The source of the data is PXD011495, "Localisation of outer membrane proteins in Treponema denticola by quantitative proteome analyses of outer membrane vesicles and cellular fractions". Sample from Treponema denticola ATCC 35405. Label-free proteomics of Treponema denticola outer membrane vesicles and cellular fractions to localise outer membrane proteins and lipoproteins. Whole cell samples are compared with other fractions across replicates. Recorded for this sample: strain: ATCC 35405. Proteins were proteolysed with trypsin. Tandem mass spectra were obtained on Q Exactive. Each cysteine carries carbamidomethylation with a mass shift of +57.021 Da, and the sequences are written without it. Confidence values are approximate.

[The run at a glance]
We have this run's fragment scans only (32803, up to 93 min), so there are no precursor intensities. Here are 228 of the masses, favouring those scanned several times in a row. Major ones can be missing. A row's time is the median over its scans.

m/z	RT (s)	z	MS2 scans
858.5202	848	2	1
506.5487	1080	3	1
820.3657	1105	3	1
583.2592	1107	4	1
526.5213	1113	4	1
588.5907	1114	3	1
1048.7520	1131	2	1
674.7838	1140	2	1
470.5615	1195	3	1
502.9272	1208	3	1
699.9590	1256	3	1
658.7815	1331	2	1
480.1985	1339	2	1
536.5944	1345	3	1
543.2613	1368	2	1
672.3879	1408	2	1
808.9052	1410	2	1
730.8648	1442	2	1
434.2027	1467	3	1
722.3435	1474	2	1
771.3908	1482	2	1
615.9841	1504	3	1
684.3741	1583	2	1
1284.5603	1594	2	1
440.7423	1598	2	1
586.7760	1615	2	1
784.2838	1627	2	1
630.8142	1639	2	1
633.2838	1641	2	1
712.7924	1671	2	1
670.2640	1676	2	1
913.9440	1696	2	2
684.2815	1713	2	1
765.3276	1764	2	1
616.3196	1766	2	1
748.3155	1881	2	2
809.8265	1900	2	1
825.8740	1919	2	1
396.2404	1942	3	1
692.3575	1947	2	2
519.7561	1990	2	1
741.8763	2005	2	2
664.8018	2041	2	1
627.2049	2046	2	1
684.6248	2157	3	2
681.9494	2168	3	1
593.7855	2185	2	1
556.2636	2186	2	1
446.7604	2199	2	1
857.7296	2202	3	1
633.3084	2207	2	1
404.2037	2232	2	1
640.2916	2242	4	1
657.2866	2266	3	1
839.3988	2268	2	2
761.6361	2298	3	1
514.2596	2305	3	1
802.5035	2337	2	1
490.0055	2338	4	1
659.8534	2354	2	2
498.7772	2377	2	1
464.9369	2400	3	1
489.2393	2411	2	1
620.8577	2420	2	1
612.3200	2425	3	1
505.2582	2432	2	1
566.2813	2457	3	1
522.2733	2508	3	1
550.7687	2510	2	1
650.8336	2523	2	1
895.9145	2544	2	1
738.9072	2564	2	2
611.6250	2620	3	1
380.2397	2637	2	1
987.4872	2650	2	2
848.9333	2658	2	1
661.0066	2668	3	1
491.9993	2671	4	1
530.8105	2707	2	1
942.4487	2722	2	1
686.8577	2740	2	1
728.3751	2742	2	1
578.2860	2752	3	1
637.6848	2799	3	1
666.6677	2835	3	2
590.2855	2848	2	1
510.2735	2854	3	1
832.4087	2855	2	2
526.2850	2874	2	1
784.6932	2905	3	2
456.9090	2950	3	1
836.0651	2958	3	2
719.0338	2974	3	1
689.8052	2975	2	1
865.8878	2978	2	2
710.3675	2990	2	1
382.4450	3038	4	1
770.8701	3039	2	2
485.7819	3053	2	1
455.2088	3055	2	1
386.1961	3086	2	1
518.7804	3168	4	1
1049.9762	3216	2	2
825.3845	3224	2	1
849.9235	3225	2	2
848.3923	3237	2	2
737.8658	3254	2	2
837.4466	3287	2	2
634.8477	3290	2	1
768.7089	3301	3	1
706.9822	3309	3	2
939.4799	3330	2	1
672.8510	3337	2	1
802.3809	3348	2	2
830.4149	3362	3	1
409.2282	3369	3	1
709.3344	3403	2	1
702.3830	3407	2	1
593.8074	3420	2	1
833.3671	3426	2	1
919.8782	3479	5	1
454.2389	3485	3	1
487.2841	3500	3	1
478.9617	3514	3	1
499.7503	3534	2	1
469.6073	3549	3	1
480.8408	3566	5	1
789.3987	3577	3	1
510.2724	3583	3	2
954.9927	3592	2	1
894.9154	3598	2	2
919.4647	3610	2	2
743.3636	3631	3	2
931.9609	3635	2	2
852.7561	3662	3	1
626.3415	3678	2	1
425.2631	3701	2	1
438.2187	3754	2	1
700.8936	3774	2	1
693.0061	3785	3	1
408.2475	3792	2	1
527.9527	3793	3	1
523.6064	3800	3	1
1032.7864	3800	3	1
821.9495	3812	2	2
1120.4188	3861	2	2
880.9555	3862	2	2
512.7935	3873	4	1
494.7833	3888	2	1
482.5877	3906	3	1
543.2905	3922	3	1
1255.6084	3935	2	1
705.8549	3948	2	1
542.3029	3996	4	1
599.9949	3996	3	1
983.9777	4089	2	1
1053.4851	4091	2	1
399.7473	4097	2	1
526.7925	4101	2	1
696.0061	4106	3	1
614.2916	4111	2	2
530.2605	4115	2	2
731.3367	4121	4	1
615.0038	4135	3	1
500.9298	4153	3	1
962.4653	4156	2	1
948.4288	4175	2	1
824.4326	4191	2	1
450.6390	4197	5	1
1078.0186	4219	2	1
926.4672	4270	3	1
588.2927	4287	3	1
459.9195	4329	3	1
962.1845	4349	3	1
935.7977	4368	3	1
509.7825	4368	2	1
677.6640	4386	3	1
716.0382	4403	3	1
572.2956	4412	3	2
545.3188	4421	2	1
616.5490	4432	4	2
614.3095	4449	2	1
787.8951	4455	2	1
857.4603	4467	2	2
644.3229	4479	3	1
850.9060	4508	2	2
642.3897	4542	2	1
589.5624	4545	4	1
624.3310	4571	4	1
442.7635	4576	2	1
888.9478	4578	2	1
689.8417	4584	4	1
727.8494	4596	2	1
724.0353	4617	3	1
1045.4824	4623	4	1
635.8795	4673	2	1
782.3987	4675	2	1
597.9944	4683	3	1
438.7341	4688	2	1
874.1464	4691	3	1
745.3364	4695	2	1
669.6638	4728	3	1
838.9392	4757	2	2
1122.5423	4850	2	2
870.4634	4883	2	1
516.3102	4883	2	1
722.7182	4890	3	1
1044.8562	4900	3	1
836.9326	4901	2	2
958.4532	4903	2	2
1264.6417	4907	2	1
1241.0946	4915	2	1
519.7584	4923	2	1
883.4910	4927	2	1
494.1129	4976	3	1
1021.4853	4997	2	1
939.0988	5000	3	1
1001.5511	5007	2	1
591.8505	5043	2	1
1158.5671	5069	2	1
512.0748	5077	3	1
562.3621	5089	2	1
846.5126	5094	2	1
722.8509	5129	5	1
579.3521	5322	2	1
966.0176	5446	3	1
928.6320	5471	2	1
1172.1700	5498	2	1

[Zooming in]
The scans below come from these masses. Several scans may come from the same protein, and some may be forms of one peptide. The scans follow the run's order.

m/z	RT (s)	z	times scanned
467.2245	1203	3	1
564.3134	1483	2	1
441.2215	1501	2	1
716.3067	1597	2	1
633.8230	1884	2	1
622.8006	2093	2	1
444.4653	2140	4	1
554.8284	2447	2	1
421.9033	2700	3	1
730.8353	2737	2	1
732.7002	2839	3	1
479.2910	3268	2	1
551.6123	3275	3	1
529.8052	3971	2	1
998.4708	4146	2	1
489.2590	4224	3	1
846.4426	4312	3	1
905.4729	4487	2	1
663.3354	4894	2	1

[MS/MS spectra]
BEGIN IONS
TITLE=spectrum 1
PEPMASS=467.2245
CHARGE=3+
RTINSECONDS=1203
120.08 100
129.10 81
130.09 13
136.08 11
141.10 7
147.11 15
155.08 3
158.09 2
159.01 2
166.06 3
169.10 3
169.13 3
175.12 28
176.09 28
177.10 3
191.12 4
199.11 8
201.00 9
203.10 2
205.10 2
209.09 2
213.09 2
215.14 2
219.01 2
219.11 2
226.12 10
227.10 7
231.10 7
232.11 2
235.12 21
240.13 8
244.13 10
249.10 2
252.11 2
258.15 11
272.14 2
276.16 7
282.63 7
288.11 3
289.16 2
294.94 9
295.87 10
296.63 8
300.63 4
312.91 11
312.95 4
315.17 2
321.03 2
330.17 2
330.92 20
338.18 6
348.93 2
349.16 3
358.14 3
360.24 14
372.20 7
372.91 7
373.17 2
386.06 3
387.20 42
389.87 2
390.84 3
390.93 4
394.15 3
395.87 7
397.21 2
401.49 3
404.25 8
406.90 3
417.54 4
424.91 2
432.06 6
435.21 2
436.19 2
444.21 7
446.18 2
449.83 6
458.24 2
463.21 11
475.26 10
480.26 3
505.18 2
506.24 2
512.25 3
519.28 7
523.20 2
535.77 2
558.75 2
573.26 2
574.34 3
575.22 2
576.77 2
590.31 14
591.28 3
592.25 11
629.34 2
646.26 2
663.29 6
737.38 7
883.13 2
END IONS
Annotated peaks: 147.11 is y1, 276.16 is y2, 404.25 is y3, 519.28 is y4, 590.31 is y5, 737.38 is y6, 235.12 is b2, 349.16 is b3, 463.21 is b4, 232.11 is b4(2+), 592.25 is b5, 296.63 is b5(2+), 663.29 is b6, 129.10 is y1-18, 130.09 is y1-17, 258.15 is y2-18, 446.18 is b4-17, 575.22 is b5-17, 288.11 is b5-17(2+), 646.26 is b6-17, 435.21 is a4, 315.17 is int. ADK, 358.14 is int. NNE, 373.17 is int. DKE, 444.21 is int. ADKE, 120.08 is imm F
Putative IDs:
1. PHNNEAFADKEK, 99%

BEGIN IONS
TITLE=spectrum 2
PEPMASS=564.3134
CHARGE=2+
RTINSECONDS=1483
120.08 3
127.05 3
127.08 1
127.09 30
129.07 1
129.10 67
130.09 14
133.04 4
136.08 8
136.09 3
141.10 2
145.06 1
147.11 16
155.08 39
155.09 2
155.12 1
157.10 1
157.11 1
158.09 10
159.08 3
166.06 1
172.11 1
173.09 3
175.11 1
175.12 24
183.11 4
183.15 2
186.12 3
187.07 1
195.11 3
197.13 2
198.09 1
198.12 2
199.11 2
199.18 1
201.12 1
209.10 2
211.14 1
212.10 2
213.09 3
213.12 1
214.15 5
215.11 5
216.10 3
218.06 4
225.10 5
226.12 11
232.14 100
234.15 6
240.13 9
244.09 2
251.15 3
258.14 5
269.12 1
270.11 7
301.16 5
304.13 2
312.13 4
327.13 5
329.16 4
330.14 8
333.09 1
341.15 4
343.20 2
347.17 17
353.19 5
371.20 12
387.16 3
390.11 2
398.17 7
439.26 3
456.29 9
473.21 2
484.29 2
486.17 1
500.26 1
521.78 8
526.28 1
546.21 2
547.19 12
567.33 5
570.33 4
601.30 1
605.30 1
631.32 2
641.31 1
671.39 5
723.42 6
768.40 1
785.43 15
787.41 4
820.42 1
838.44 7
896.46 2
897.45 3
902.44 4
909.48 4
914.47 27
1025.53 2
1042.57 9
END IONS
Annotated peaks: -
Putative IDs: not identified

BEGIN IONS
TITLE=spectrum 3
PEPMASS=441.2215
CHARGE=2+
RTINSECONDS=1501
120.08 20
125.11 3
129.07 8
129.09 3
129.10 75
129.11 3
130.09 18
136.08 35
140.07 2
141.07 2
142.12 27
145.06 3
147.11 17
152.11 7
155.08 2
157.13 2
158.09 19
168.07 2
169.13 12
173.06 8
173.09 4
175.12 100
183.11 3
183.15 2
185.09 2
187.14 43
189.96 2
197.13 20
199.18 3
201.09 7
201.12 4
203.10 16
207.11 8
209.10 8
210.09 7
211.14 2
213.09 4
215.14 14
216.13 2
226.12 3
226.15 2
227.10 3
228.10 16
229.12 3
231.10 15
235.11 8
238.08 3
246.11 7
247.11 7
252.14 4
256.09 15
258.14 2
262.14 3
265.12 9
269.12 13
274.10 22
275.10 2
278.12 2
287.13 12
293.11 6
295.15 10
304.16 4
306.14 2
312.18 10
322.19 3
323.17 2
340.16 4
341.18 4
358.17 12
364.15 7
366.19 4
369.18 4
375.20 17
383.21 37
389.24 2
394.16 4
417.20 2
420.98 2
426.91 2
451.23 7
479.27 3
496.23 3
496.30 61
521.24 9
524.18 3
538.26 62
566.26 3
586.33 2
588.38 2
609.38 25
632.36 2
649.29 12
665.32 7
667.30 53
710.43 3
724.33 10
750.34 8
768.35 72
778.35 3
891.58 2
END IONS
Annotated peaks: 175.12 is y1, 304.16 is y2, 375.20 is y3, 538.26 is y4, 667.30 is y5, 768.35 is y6, 215.14 is b2, 158.09 is y1-17, 287.13 is y2-17, 358.17 is y3-17, 521.24 is y4-17, 649.29 is y5-18, 750.34 is y6-18, 197.13 is b2-18, 187.14 is a2, 173.09 is int. AE-28, 201.09 is int. AE, 203.10 is int. TE-28, 207.11 is int. YA-28, 213.09 is int. TE-18, 231.10 is int. TE, 235.11 is int. YA, 265.12 is int. EY-28, 275.10 is int. EY-18, 293.11 is int. EY, 364.15 is int. EYA, 394.16 is int. TEY, 129.11 is imm R, 136.08 is imm Y
Putative IDs:
1. ITEYAER, 99%
Another precursor seems to contribute: DGTIIAHR, 2+, precursor 441.74. Ions: 173.06 is b2, 274.10 is b3, 312.18 is y2, 383.21 is y3, 496.30 is y4, 609.38 is y5, 710.43 is y6

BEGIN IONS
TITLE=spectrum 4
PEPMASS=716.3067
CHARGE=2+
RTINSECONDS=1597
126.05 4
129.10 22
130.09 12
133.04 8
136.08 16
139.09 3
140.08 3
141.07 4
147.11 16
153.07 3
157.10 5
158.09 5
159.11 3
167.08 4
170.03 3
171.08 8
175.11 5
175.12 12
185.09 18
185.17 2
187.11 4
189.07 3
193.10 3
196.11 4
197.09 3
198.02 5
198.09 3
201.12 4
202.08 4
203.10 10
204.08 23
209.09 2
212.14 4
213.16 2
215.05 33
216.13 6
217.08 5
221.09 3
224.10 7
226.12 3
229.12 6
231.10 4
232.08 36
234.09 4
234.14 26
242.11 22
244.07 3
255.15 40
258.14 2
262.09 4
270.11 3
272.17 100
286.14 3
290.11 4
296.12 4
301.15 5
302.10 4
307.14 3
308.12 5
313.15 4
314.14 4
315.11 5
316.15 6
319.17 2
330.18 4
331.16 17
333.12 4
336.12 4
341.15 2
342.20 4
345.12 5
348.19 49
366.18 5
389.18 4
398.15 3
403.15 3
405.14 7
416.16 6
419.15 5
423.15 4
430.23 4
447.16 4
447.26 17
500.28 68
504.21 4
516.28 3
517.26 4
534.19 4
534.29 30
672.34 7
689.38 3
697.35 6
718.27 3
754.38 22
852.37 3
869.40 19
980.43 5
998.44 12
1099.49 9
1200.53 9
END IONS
Annotated peaks: 147.11 is y1, 234.14 is y2, 348.19 is y3, 447.26 is y4, 534.29 is y5, 697.35 is y6, 754.38 is y7, 869.40 is y8, 998.44 is y9, 1099.49 is y10, 1200.53 is y11, 232.08 is b2, 333.12 is b3, 129.10 is y1-18, 130.09 is y1-17, 216.13 is y2-18, 330.18 is y3-18, 331.16 is y3-17, 430.23 is y4-17, 516.28 is y5-18, 517.26 is y5-17, 852.37 is y8-17, 980.43 is y9-18, 315.11 is b3-18, 416.16 is b4-18, 204.08 is a2, 290.11 is int. GYS-18, 301.15 is int. SVN, 302.10 is int. EDG, 308.12 is int. GYS, 336.12 is int. DGY, 403.15 is int. TEDG, 423.15 is int. DGYS, 133.04 is imm C(cam), 136.08 is imm Y
Putative IDs:
1. ACTTEDGYSVNSK, 99%

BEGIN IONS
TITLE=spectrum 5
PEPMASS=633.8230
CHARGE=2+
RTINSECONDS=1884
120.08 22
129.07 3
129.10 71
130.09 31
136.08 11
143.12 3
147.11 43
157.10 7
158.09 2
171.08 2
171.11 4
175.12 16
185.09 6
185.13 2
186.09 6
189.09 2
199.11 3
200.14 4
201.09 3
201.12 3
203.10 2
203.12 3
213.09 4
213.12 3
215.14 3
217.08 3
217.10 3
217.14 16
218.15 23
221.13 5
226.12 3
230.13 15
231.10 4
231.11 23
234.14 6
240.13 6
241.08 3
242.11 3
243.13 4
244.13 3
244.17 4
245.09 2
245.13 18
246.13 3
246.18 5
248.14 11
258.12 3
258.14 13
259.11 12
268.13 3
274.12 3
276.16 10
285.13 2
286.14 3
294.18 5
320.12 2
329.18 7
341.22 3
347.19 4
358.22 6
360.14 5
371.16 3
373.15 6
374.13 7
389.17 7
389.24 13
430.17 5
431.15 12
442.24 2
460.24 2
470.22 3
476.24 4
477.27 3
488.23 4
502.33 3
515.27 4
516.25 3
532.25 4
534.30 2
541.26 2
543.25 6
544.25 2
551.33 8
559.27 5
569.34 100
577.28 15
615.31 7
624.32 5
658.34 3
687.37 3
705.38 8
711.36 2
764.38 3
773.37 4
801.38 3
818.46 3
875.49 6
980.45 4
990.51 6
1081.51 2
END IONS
Annotated peaks: 147.11 is y1, 218.15 is y2, 347.19 is y3, 476.24 is y4, 577.28 is y5, 705.38 is y6, 818.46 is y7, 875.49 is y8, 990.51 is y9, 129.10 is y1-18, 130.09 is y1-17, 200.14 is y2-18, 201.12 is y2-17, 329.18 is y3-18, 559.27 is y5-18, 687.37 is y6-18, 258.12 is b2-18, 259.11 is b2-17, 373.15 is b3-18, 374.13 is b3-17, 430.17 is b4-18, 431.15 is b4-17, 543.25 is b5-18, 248.14 is a2, 624.32 is parent-18(2+), 286.14 is int. DGL, 320.12 is int. FDG, 488.23 is int. KTEE, 120.08 is imm F
Putative IDs:
1. QFDGLKTEEAK with an M+1 precursor, 99%

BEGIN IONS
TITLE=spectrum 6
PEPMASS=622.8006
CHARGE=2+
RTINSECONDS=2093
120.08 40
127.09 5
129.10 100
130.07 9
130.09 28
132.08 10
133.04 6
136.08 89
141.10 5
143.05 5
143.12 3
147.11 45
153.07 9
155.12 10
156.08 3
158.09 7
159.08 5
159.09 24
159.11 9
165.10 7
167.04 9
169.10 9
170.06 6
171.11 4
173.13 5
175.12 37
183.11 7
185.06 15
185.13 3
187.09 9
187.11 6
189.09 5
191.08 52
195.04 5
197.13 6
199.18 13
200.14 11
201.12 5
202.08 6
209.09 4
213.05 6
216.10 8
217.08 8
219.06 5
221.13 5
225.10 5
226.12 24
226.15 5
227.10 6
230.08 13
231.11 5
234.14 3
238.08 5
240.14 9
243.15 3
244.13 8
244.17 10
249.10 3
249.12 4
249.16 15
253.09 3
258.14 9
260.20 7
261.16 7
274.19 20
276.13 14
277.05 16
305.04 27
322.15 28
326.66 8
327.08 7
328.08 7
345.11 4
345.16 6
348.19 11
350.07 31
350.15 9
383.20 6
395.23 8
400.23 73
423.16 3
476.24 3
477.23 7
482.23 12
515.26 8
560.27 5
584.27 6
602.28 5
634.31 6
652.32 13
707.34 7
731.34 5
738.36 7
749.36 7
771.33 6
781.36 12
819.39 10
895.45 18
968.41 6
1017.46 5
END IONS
Annotated peaks: 147.11 is y1, 395.23 is y3, 895.45 is y7, 350.15 is b2, 129.10 is y1-18, 130.09 is y1-17, 322.15 is a2, 120.08 is imm F, 136.08 is imm Y, 159.09 is imm W
Putative IDs:
1. YWEENKTFK, 80%
2. something unlisted, 20%

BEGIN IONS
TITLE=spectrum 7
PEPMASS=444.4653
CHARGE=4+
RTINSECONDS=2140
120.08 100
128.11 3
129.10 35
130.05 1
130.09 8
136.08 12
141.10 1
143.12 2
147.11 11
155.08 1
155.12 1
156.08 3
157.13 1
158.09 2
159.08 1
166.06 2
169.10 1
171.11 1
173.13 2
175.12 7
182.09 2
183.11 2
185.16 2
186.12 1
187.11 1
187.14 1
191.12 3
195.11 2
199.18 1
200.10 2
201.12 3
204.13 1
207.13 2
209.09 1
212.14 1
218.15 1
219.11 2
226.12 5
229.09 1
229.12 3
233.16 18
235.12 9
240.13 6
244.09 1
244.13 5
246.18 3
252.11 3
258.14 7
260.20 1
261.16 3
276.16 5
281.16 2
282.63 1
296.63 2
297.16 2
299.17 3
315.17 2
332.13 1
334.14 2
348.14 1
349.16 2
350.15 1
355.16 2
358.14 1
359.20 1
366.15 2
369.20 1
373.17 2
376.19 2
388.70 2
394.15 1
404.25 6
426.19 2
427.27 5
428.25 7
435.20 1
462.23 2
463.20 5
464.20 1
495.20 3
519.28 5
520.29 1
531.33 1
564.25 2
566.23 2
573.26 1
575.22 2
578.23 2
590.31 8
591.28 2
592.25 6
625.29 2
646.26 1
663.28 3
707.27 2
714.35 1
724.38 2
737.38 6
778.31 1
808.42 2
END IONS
Relative to scan 1, this peptide measures about 375.18 Da heavier. The peaks in common include that scan's y1, y2, y3, y4, y5 and y6.
Annotated peaks: 147.11 is y1, 276.16 is y2, 404.25 is y3, 519.28 is y4, 590.31 is y5, 737.38 is y6, 369.20 is y6(2+), 808.42 is y7, 261.16 is b2, 376.19 is b3, 129.10 is y1-18, 130.09 is y1-17, 258.14 is y2-18, 233.16 is a2, 191.12 is int. AF-28, 201.12 is int. ID-28, 207.13 is int. PH-28, 219.11 is int. AF, 229.09 is int. NN, 229.12 is int. ID, 235.12 is int. PH, 244.09 is int. NE, 244.13 is int. DK, 252.11 is int. HN, 315.17 is int. ADK, 334.14 is int. FAD, 349.16 is int. PHN, 350.15 is int. DPH, 355.16 is int. DKE-18, 358.14 is int. NNE, 373.17 is int. DKE, 462.23 is int. FADK, 463.20 is int. PHNN, 495.20 is int. HNNE, 592.25 is int. PHNNE, 663.28 is int. PHNNEA, 120.08 is imm F
Putative IDs:
1. FIDPHNNEAFADKEK, 99%

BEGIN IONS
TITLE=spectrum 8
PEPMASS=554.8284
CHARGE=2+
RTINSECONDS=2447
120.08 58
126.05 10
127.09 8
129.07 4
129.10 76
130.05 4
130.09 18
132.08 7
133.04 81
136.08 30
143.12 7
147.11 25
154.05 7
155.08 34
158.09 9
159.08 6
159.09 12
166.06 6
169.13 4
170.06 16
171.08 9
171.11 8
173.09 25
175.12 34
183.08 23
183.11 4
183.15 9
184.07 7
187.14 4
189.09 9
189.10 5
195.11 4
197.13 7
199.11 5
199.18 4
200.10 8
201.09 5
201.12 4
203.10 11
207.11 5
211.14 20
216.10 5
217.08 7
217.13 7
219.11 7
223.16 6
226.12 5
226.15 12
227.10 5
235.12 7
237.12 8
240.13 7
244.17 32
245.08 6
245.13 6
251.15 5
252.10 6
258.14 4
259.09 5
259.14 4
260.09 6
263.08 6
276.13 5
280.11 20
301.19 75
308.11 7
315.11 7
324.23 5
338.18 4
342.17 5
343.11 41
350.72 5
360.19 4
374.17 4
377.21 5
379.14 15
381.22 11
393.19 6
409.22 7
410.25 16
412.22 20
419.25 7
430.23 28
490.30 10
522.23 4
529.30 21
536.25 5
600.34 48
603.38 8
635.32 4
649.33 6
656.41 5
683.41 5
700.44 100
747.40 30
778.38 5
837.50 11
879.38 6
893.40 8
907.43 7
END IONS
Annotated peaks: 175.12 is y1, 377.21 is y3, 490.30 is y4, 603.38 is y5, 700.44 is y6, 350.72 is y6(2+), 837.50 is y7, 419.25 is y7(2+), 159.08 is b2, 409.22 is b4, 158.09 is y1-17, 259.14 is y2-17, 360.19 is y3-17, 683.41 is y6-17, 410.25 is y7-18(2+), 244.17 is a3, 381.22 is a4
Putative IDs:
1. TGIHPLITTR, 95%
Another precursor seems to contribute: EACFAVEGPK, 2+, precursor 554.26. Ions: 147.11 is y1, 201.09 is b2, 301.19 is y3, 430.23 is y4, 529.30 is y5, 600.34 is y6, 747.40 is y7

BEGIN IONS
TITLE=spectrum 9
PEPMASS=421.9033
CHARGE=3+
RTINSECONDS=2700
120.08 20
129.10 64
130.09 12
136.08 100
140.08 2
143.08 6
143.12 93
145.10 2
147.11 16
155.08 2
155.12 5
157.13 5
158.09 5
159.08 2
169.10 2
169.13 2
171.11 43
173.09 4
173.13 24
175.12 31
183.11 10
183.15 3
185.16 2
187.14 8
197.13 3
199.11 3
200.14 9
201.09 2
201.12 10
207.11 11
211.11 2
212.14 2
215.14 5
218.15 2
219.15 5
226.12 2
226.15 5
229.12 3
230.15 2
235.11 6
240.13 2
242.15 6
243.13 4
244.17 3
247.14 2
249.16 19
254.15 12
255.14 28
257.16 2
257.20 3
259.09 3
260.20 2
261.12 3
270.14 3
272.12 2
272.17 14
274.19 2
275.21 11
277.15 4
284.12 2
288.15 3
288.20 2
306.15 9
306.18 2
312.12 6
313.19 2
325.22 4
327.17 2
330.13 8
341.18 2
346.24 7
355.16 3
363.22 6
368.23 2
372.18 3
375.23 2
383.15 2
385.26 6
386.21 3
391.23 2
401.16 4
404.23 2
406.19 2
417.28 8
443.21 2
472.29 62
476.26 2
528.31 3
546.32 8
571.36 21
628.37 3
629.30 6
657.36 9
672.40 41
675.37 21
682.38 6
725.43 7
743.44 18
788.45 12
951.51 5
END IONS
Annotated peaks: 147.11 is y1, 275.21 is y2, 346.24 is y3, 417.28 is y4, 546.32 is y5, 675.37 is y6, 788.45 is y7, 951.51 is y8, 171.11 is b2, 242.15 is b3, 313.19 is b4, 129.10 is y1-18, 130.09 is y1-17, 257.20 is y2-18, 528.31 is y5-18, 657.36 is y6-18, 386.21 is y7-17(2+), 143.12 is a2, 272.12 is int. EAA, 306.15 is int. AAY, 312.12 is int. EEA-18, 330.13 is int. EEA, 372.18 is int. IEE, 401.16 is int. EEAA, 406.19 is int. YIE, 443.21 is int. IEEA, 136.08 is imm Y
Putative IDs:
1. AVAAYIEEAAKK, 99%

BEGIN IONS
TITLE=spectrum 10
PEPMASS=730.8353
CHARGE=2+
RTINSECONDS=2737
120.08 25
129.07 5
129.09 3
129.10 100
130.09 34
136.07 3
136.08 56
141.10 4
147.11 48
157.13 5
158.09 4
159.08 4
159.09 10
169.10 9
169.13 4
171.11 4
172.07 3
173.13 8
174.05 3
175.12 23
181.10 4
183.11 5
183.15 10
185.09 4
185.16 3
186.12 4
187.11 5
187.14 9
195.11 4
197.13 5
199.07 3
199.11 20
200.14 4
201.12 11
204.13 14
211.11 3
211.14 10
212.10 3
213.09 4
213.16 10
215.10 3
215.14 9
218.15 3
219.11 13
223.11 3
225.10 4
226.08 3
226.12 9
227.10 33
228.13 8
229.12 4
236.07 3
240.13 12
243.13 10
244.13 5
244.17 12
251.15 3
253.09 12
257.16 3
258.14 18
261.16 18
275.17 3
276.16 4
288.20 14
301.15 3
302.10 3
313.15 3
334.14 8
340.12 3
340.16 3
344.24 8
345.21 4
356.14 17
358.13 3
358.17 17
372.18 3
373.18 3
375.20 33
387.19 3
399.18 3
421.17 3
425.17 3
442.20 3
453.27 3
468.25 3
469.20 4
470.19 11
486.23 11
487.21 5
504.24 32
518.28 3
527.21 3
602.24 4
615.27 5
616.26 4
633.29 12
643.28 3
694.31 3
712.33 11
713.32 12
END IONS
Annotated peaks: -
Putative IDs: unassigned

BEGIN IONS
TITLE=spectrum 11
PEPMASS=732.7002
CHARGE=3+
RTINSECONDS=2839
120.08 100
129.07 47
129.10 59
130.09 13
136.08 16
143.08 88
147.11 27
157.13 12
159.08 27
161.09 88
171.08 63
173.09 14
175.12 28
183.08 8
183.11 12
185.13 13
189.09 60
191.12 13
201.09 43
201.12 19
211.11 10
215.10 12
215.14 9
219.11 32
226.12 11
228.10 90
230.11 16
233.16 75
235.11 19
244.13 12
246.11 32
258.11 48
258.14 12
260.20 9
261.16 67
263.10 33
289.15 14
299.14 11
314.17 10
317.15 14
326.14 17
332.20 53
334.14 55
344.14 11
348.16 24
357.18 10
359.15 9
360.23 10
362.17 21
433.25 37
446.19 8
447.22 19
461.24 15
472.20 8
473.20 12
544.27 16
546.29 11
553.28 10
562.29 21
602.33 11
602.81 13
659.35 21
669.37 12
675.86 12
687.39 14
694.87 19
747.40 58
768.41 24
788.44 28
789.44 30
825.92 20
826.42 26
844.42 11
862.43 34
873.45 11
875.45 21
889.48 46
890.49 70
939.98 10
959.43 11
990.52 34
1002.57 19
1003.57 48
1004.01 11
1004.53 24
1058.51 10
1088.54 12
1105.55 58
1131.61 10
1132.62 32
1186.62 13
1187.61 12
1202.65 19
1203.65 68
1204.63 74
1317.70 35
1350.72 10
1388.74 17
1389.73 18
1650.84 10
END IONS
Annotated peaks: 147.11 is y1, 332.20 is y3, 562.29 is y5, 747.40 is y7, 862.43 is y8, 990.52 is y9, 1105.55 is y10, 553.28 is y10(2+), 1204.63 is y11, 602.81 is y11(2+), 1317.70 is y12, 659.35 is y12(2+), 1388.74 is y13, 694.87 is y13(2+), 768.41 is y14(2+), 1650.84 is y15, 825.92 is y15(2+), 875.45 is y16(2+), 939.98 is y17(2+), 1004.01 is y19(2+), 189.09 is b2, 246.11 is b3, 317.15 is b4, 446.19 is b5, 129.10 is y1-18, 130.09 is y1-17, 258.14 is y2-17, 844.42 is y8-18, 171.08 is b2-18, 228.10 is b3-18, 299.14 is b4-18, 161.09 is a2, 289.15 is a4, 129.07 is int. GA, 157.13 is int. AL-28, 159.08 is int. TG, 173.09 is int. AE-28, 183.08 is int. AE-18, 185.13 is int. AL, 191.12 is int. FA-28, 201.09 is int. AE, 215.10 is int. VD, 219.11 is int. FA, 230.11 is int. TGA, 235.11 is int. DF-28, 244.13 is int. DK, 258.11 is int. GAE, 263.10 is int. DF, 326.14 is int. EVD-18, 334.14 is int. DFA, 344.14 is int. EVD, 357.18 is int. GAEV, 359.15 is int. DKD, 362.17 is int. VDF, 447.22 is int. DFAL, 120.08 is imm F, 826.42 is y15(2+) M+1, 1389.73 is y13 M+1
Putative IDs:
1. STGAEVDFALVDKDGKETGQK with an M+1 precursor, 99%

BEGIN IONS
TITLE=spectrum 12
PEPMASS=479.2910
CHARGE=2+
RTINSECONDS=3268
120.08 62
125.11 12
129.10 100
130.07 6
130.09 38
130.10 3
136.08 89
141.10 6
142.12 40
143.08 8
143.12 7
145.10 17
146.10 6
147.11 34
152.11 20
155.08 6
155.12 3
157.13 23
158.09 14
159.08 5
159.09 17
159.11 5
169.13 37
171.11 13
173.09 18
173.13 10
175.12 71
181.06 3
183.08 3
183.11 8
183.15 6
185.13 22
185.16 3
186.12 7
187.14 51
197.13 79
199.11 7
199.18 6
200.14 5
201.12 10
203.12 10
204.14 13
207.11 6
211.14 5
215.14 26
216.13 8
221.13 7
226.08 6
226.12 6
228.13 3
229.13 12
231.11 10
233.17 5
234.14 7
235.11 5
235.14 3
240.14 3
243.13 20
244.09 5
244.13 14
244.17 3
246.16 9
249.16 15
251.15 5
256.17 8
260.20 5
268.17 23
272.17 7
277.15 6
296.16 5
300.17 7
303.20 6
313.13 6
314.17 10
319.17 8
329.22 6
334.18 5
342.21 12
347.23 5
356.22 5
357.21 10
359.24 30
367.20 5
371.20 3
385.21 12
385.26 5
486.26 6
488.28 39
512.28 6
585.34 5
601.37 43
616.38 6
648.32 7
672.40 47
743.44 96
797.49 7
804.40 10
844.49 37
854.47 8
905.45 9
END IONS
Annotated peaks: 175.12 is y1, 246.16 is y2, 359.24 is y3, 488.28 is y4, 601.37 is y5, 672.40 is y6, 743.44 is y7, 844.49 is y8, 215.14 is b2, 357.21 is b4, 158.09 is y1-17, 229.13 is y2-17, 342.21 is y3-17, 197.13 is b2-18, 268.17 is b3-18, 187.14 is a2, 329.22 is a4, 226.12 is int. TAA-18, 244.13 is int. TAA, 256.17 is int. AAL, 296.16 is int. ALE-18, 314.17 is int. ALE, 356.22 is int. LEL, 385.21 is int. AALE
Putative IDs:
1. LTAALELAR, 99%

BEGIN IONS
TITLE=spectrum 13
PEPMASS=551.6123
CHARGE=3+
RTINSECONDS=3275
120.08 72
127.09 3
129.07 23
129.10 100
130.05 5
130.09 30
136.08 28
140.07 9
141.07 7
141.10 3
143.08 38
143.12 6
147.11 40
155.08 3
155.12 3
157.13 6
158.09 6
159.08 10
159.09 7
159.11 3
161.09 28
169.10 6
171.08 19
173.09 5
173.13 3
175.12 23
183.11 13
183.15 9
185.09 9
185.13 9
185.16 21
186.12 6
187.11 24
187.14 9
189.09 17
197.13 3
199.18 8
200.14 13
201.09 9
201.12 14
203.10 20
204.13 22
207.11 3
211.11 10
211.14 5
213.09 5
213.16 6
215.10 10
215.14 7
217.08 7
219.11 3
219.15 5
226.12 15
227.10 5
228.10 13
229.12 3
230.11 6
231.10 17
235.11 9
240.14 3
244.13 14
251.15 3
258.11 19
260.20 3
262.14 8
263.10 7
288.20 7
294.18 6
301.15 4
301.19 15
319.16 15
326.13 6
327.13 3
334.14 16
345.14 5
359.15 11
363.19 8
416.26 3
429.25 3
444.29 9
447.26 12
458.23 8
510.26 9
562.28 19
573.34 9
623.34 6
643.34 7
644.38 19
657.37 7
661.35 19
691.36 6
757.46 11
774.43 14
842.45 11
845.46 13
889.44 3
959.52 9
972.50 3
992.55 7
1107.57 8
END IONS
Annotated peaks: 147.11 is y1, 204.13 is y2, 319.16 is y3, 447.26 is y4, 562.28 is y5, 661.35 is y6, 774.43 is y7, 845.46 is y8, 992.55 is y9, 1107.57 is y10, 189.09 is b2, 129.10 is y1-18, 130.09 is y1-17, 186.12 is y2-18, 187.11 is y2-17, 301.15 is y3-18, 429.25 is y4-18, 643.34 is y6-18, 171.08 is b2-18, 228.10 is b3-18, 161.09 is a2, 230.11 is int. TGA, 258.11 is int. GAE, 334.14 is int. DFA, 359.15 is int. DKD, 458.23 is int. VDKD, 120.08 is imm F
Putative IDs:
1. STGAEVDFALVDKDGK with an M+1 precursor, 99%

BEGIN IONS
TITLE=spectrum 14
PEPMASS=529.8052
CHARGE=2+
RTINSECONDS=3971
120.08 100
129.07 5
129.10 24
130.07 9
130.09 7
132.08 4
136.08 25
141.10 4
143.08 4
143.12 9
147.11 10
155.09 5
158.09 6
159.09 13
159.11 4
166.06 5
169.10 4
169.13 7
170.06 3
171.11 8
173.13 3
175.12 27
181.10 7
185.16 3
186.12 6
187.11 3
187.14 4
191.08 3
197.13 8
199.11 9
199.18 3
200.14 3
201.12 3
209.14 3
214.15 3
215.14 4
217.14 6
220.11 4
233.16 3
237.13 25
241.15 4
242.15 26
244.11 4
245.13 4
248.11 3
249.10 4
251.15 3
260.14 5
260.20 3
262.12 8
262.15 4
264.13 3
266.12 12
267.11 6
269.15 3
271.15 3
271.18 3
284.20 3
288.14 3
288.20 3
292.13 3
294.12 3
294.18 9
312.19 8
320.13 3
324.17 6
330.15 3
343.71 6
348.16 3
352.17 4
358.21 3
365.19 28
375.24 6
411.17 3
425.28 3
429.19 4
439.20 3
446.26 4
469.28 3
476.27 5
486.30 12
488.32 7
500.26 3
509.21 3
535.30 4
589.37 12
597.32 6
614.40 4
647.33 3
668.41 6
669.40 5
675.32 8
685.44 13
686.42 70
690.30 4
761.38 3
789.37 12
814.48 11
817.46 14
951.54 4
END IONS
Annotated peaks: 175.12 is y1, 262.15 is y2, 375.24 is y3, 488.32 is y4, 589.37 is y5, 686.42 is y6, 343.71 is y6(2+), 817.46 is y7, 129.07 is b2, 242.15 is b3, 158.09 is y1-17, 245.13 is y2-17, 358.21 is y3-17, 668.41 is y6-18, 669.40 is y6-17, 214.15 is a3, 294.18 is int. PTI-18, 312.19 is int. PTI, 330.15 is int. MPT, 425.28 is int. PTIL
Putative IDs:
1. GAIMPTILSR, 99%

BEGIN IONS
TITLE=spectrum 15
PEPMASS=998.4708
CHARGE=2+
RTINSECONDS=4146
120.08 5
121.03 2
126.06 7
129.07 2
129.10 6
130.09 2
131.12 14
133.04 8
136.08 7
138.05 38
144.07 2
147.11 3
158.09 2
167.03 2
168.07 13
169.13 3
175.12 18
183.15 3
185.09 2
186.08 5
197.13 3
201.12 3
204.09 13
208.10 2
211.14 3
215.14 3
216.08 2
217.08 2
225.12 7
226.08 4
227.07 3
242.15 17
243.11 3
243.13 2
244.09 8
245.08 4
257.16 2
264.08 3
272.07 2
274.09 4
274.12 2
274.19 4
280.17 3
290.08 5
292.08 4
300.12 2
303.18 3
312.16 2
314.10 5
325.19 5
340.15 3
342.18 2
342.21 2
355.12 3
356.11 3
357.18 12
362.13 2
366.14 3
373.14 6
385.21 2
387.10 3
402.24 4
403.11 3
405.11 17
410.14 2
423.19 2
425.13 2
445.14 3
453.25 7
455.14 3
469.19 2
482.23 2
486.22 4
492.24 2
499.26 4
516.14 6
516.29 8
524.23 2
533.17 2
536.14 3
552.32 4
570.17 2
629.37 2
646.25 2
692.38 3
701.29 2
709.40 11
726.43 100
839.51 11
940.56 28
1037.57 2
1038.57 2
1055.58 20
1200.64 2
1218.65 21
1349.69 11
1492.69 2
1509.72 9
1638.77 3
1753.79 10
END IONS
Annotated peaks: 175.12 is y1, 274.19 is y2, 402.24 is y3, 516.29 is y4, 629.37 is y5, 726.43 is y6, 839.51 is y7, 940.56 is y8, 1055.58 is y9, 1218.65 is y10, 1349.69 is y11, 1509.72 is y12, 1638.77 is y13, 1753.79 is y14, 242.15 is b2, 357.18 is b3, 486.22 is b4, 646.25 is b5, 158.09 is y1-17, 257.16 is y2-17, 499.26 is y4-17, 709.40 is y6-17, 1037.57 is y9-18, 1200.64 is y10-18, 1492.69 is y12-17, 225.12 is b2-17, 340.15 is b3-17, 469.19 is b4-17, 183.15 is int. IP-28, 197.13 is int. TI-18, 211.14 is int. IP, 215.14 is int. TI, 217.08 is int. DT, 227.07 is int. DE-18, 243.11 is int. NQ, 244.09 is int. QD, 245.08 is int. DE, 264.08 is int. CM-28, 272.07 is int. EC-18, 290.08 is int. EC, 292.08 is int. CM, 325.19 is int. PIN, 342.18 is int. NQV, 355.12 is int. QDE-18, 373.14 is int. QDE, 387.10 is int. DEC-18, 405.11 is int. DEC, 410.14 is int. MYD, 453.25 is int. PINQ, 455.14 is int. CMY, 533.17 is int. QDEC, 536.14 is int. DECM, 552.32 is int. PINQV, 570.17 is int. CMYD, 133.04 is imm C(cam), 136.08 is imm Y, 1038.57 is y9-18 M+1
Putative IDs:
1. LQDECMYDTIPINQVR with an M+1 precursor, 99%

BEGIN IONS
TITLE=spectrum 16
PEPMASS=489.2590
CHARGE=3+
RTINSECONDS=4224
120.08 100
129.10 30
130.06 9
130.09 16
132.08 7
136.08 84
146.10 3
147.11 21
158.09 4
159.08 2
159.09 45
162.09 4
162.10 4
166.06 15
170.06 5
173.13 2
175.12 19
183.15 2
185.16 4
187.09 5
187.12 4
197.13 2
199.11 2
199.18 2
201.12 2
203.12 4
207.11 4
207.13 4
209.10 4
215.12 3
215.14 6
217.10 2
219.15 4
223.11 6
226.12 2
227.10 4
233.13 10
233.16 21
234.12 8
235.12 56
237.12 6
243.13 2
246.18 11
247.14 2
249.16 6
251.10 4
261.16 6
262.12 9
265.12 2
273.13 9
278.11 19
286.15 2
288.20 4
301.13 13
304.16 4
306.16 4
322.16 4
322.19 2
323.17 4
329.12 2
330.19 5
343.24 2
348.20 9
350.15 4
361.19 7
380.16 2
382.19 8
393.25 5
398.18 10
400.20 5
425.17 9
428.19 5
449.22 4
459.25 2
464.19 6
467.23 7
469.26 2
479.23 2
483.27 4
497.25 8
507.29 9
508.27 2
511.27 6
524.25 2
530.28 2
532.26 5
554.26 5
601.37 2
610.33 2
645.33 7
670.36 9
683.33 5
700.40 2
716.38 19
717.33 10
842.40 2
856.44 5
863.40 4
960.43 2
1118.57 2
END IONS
Annotated peaks: 147.11 is y1, 246.18 is y2, 393.25 is y3, 197.13 is y3(2+), 507.29 is y4, 670.36 is y5, 856.44 is y6, 1118.57 is y8, 348.20 is b3, 511.27 is b4, 610.33 is b5, 129.10 is y1-18, 130.09 is y1-17, 330.19 is b3-18, 183.15 is a2, 483.27 is a4, 361.19 is int. NFV, 398.18 is int. PHY, 400.20 is int. HYV, 449.22 is int. YVW, 464.19 is int. WYN, 497.25 is int. PHYV, 524.25 is int. YNFV, 683.33 is int. PHYVW, 120.08 is imm F, 136.08 is imm Y, 159.09 is imm W
Putative IDs:
1. IPHYVWYNFVK, 99%

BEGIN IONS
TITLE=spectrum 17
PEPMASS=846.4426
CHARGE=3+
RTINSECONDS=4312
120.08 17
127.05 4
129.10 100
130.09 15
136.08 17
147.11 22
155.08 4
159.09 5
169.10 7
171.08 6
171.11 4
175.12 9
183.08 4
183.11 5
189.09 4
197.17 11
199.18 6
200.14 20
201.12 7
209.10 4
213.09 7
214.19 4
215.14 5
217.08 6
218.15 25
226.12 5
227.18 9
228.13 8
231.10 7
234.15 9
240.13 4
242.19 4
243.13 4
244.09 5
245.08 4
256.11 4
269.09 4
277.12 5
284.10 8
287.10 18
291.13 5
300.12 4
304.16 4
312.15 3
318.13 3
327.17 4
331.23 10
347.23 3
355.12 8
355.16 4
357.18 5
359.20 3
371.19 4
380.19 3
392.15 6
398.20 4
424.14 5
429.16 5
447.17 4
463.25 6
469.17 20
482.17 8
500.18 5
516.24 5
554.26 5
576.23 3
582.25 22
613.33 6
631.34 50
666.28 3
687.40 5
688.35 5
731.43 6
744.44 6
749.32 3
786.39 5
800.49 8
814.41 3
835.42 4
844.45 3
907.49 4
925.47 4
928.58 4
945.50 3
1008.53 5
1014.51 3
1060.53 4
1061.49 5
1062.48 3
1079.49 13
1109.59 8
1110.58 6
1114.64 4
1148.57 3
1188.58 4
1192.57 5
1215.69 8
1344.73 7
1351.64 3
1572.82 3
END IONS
Annotated peaks: 147.11 is y1, 218.15 is y2, 331.23 is y3, 687.40 is y6, 800.49 is y7, 928.58 is y8, 1114.64 is y10, 1215.69 is y11, 1344.73 is y12, 242.19 is b2, 688.35 is b6, 835.42 is b7, 1079.49 is b9, 1192.57 is b10, 129.10 is y1-18, 130.09 is y1-17, 200.14 is y2-18, 201.12 is y2-17, 1061.49 is b9-18, 214.19 is a2, 300.12 is int. SET-18, 318.13 is int. SET, 357.18 is int. EQV, 371.19 is int. LEQ, 392.15 is int. FED, 447.17 is int. SETE, 120.08 is imm F
Putative IDs:
1. KISETEFEDIETGEKLEQVIAK with an M+1 precursor, 99%

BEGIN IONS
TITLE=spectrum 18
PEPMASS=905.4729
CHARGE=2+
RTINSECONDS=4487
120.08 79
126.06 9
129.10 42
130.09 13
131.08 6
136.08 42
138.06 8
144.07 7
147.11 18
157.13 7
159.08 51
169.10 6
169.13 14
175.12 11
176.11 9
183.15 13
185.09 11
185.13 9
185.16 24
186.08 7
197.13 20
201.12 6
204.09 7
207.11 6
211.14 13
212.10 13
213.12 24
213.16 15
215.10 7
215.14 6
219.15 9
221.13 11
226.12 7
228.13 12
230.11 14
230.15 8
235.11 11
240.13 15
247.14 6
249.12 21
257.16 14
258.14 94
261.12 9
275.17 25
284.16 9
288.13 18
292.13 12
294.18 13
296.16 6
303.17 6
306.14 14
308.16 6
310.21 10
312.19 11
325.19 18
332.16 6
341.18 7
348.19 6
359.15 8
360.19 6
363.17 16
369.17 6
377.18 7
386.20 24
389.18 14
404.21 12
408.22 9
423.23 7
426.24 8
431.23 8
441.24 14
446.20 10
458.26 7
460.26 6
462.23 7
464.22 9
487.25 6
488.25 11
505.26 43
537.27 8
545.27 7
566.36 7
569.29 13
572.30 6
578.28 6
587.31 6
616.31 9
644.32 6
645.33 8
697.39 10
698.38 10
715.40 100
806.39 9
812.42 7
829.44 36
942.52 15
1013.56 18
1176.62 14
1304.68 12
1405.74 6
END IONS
Annotated peaks: 147.11 is y1, 275.17 is y2, 404.21 is y3, 505.26 is y4, 715.40 is y6, 829.44 is y7, 942.52 is y8, 1013.56 is y9, 1176.62 is y10, 1304.68 is y12, 1405.74 is y13, 159.08 is b2, 258.14 is b3, 129.10 is y1-18, 130.09 is y1-17, 257.16 is y2-18, 386.20 is y3-18, 487.25 is y4-18, 697.39 is y6-18, 812.42 is y7-17, 240.13 is b3-18, 488.25 is b5-18, 545.27 is b6-18, 616.31 is b7-18, 131.08 is a2, 230.15 is a3, 157.13 is int. AI-28, 183.15 is int. PL-28, 185.13 is int. AI, 197.13 is int. LT-18, 207.11 is int. AY-28, 211.14 is int. PL, 212.10 is int. NP, 215.14 is int. LT, 219.15 is int. VF-28, 221.13 is int. FT-28, 228.13 is int. IN, 230.11 is int. TGA, 235.11 is int. AY, 247.14 is int. VF, 249.12 is int. FT, 288.13 is int. FTG-18, 292.13 is int. GAY, 294.18 is int. PLT-18, 306.14 is int. FTG, 312.19 is int. PLT, 325.19 is int. INP, 348.19 is int. VFT, 359.15 is int. TEQ, 363.17 is int. GAYA, 377.18 is int. FTGA, 426.24 is int. NPLT, 441.24 is int. PLTE, 462.23 is int. YAIN, 569.29 is int. PLTEQ, 120.08 is imm F, 136.08 is imm Y
Putative IDs:
1. TGVFTGAYAINPLTEQK, 99%

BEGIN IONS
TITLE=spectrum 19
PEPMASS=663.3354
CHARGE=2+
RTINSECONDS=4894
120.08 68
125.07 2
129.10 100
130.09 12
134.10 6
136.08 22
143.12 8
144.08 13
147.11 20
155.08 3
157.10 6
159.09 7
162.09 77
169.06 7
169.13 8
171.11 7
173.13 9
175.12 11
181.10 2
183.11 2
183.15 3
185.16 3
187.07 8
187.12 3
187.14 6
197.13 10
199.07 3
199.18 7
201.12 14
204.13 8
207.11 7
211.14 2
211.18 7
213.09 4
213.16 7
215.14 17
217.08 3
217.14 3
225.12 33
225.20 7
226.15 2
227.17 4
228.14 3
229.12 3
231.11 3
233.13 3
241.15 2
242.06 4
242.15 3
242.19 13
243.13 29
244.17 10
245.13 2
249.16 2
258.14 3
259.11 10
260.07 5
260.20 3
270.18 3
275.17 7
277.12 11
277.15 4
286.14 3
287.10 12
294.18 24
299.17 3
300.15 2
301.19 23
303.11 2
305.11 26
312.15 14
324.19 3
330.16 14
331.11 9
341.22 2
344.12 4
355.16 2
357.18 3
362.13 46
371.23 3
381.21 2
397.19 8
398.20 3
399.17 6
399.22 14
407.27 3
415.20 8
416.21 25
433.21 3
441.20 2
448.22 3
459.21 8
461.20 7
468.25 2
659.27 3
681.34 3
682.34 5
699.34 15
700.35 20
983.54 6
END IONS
Annotated peaks: -
Putative IDs: no confident match

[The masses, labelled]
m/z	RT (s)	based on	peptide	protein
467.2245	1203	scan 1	PHNNEAFADKEK	leuS
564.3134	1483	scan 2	not assigned	-
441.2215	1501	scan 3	ITEYAER	leuS
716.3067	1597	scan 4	ACTTEDGYSVNSK	leuS
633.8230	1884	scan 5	QFDGLKTEEAK with an M+1 precursor	leuS
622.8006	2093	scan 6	YWEENKTFK (uncertain)	leuS, if the peptide is right
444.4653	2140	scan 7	FIDPHNNEAFADKEK	leuS
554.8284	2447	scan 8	TGIHPLITTR	leuS
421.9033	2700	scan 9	AVAAYIEEAAKK	leuS
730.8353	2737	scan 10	not assigned	-
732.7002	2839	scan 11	STGAEVDFALVDKDGKETGQK with an M+1 precursor	leuS
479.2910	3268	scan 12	LTAALELAR	DNA polymerase III domain protein (Q73L94)
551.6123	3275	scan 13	STGAEVDFALVDKDGK with an M+1 precursor	leuS
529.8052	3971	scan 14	GAIMPTILSR	DNA polymerase III domain protein (Q73L94)
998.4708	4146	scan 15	LQDECMYDTIPINQVR with an M+1 precursor	DNA polymerase III domain protein (Q73L94)
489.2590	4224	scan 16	IPHYVWYNFVK	leuS
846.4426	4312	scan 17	KISETEFEDIETGEKLEQVIAK with an M+1 precursor	leuS
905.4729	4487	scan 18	TGVFTGAYAINPLTEQK	leuS
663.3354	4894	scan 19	not assigned	-

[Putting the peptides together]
- Scans 1, 3, 4, 5, 7, 8, 9, 11, 13, 16, 17 and 18: 12 peptides of Leucine--tRNA ligase (leuS, Q73K81). These scans cover residues 95-104, 197-203, 228-248, 285-296, 309-325, 387-410, 522-536, 608-629 and 747-757 of its 858 residues. Scan 6 may belong here too.
- Scans 12, 14 and 15: 3 peptides of DNA polymerase III domain protein (TDE_1971, Q73L94). These scans cover residues 38-46, 172-187 and 241-250 of its 429 residues.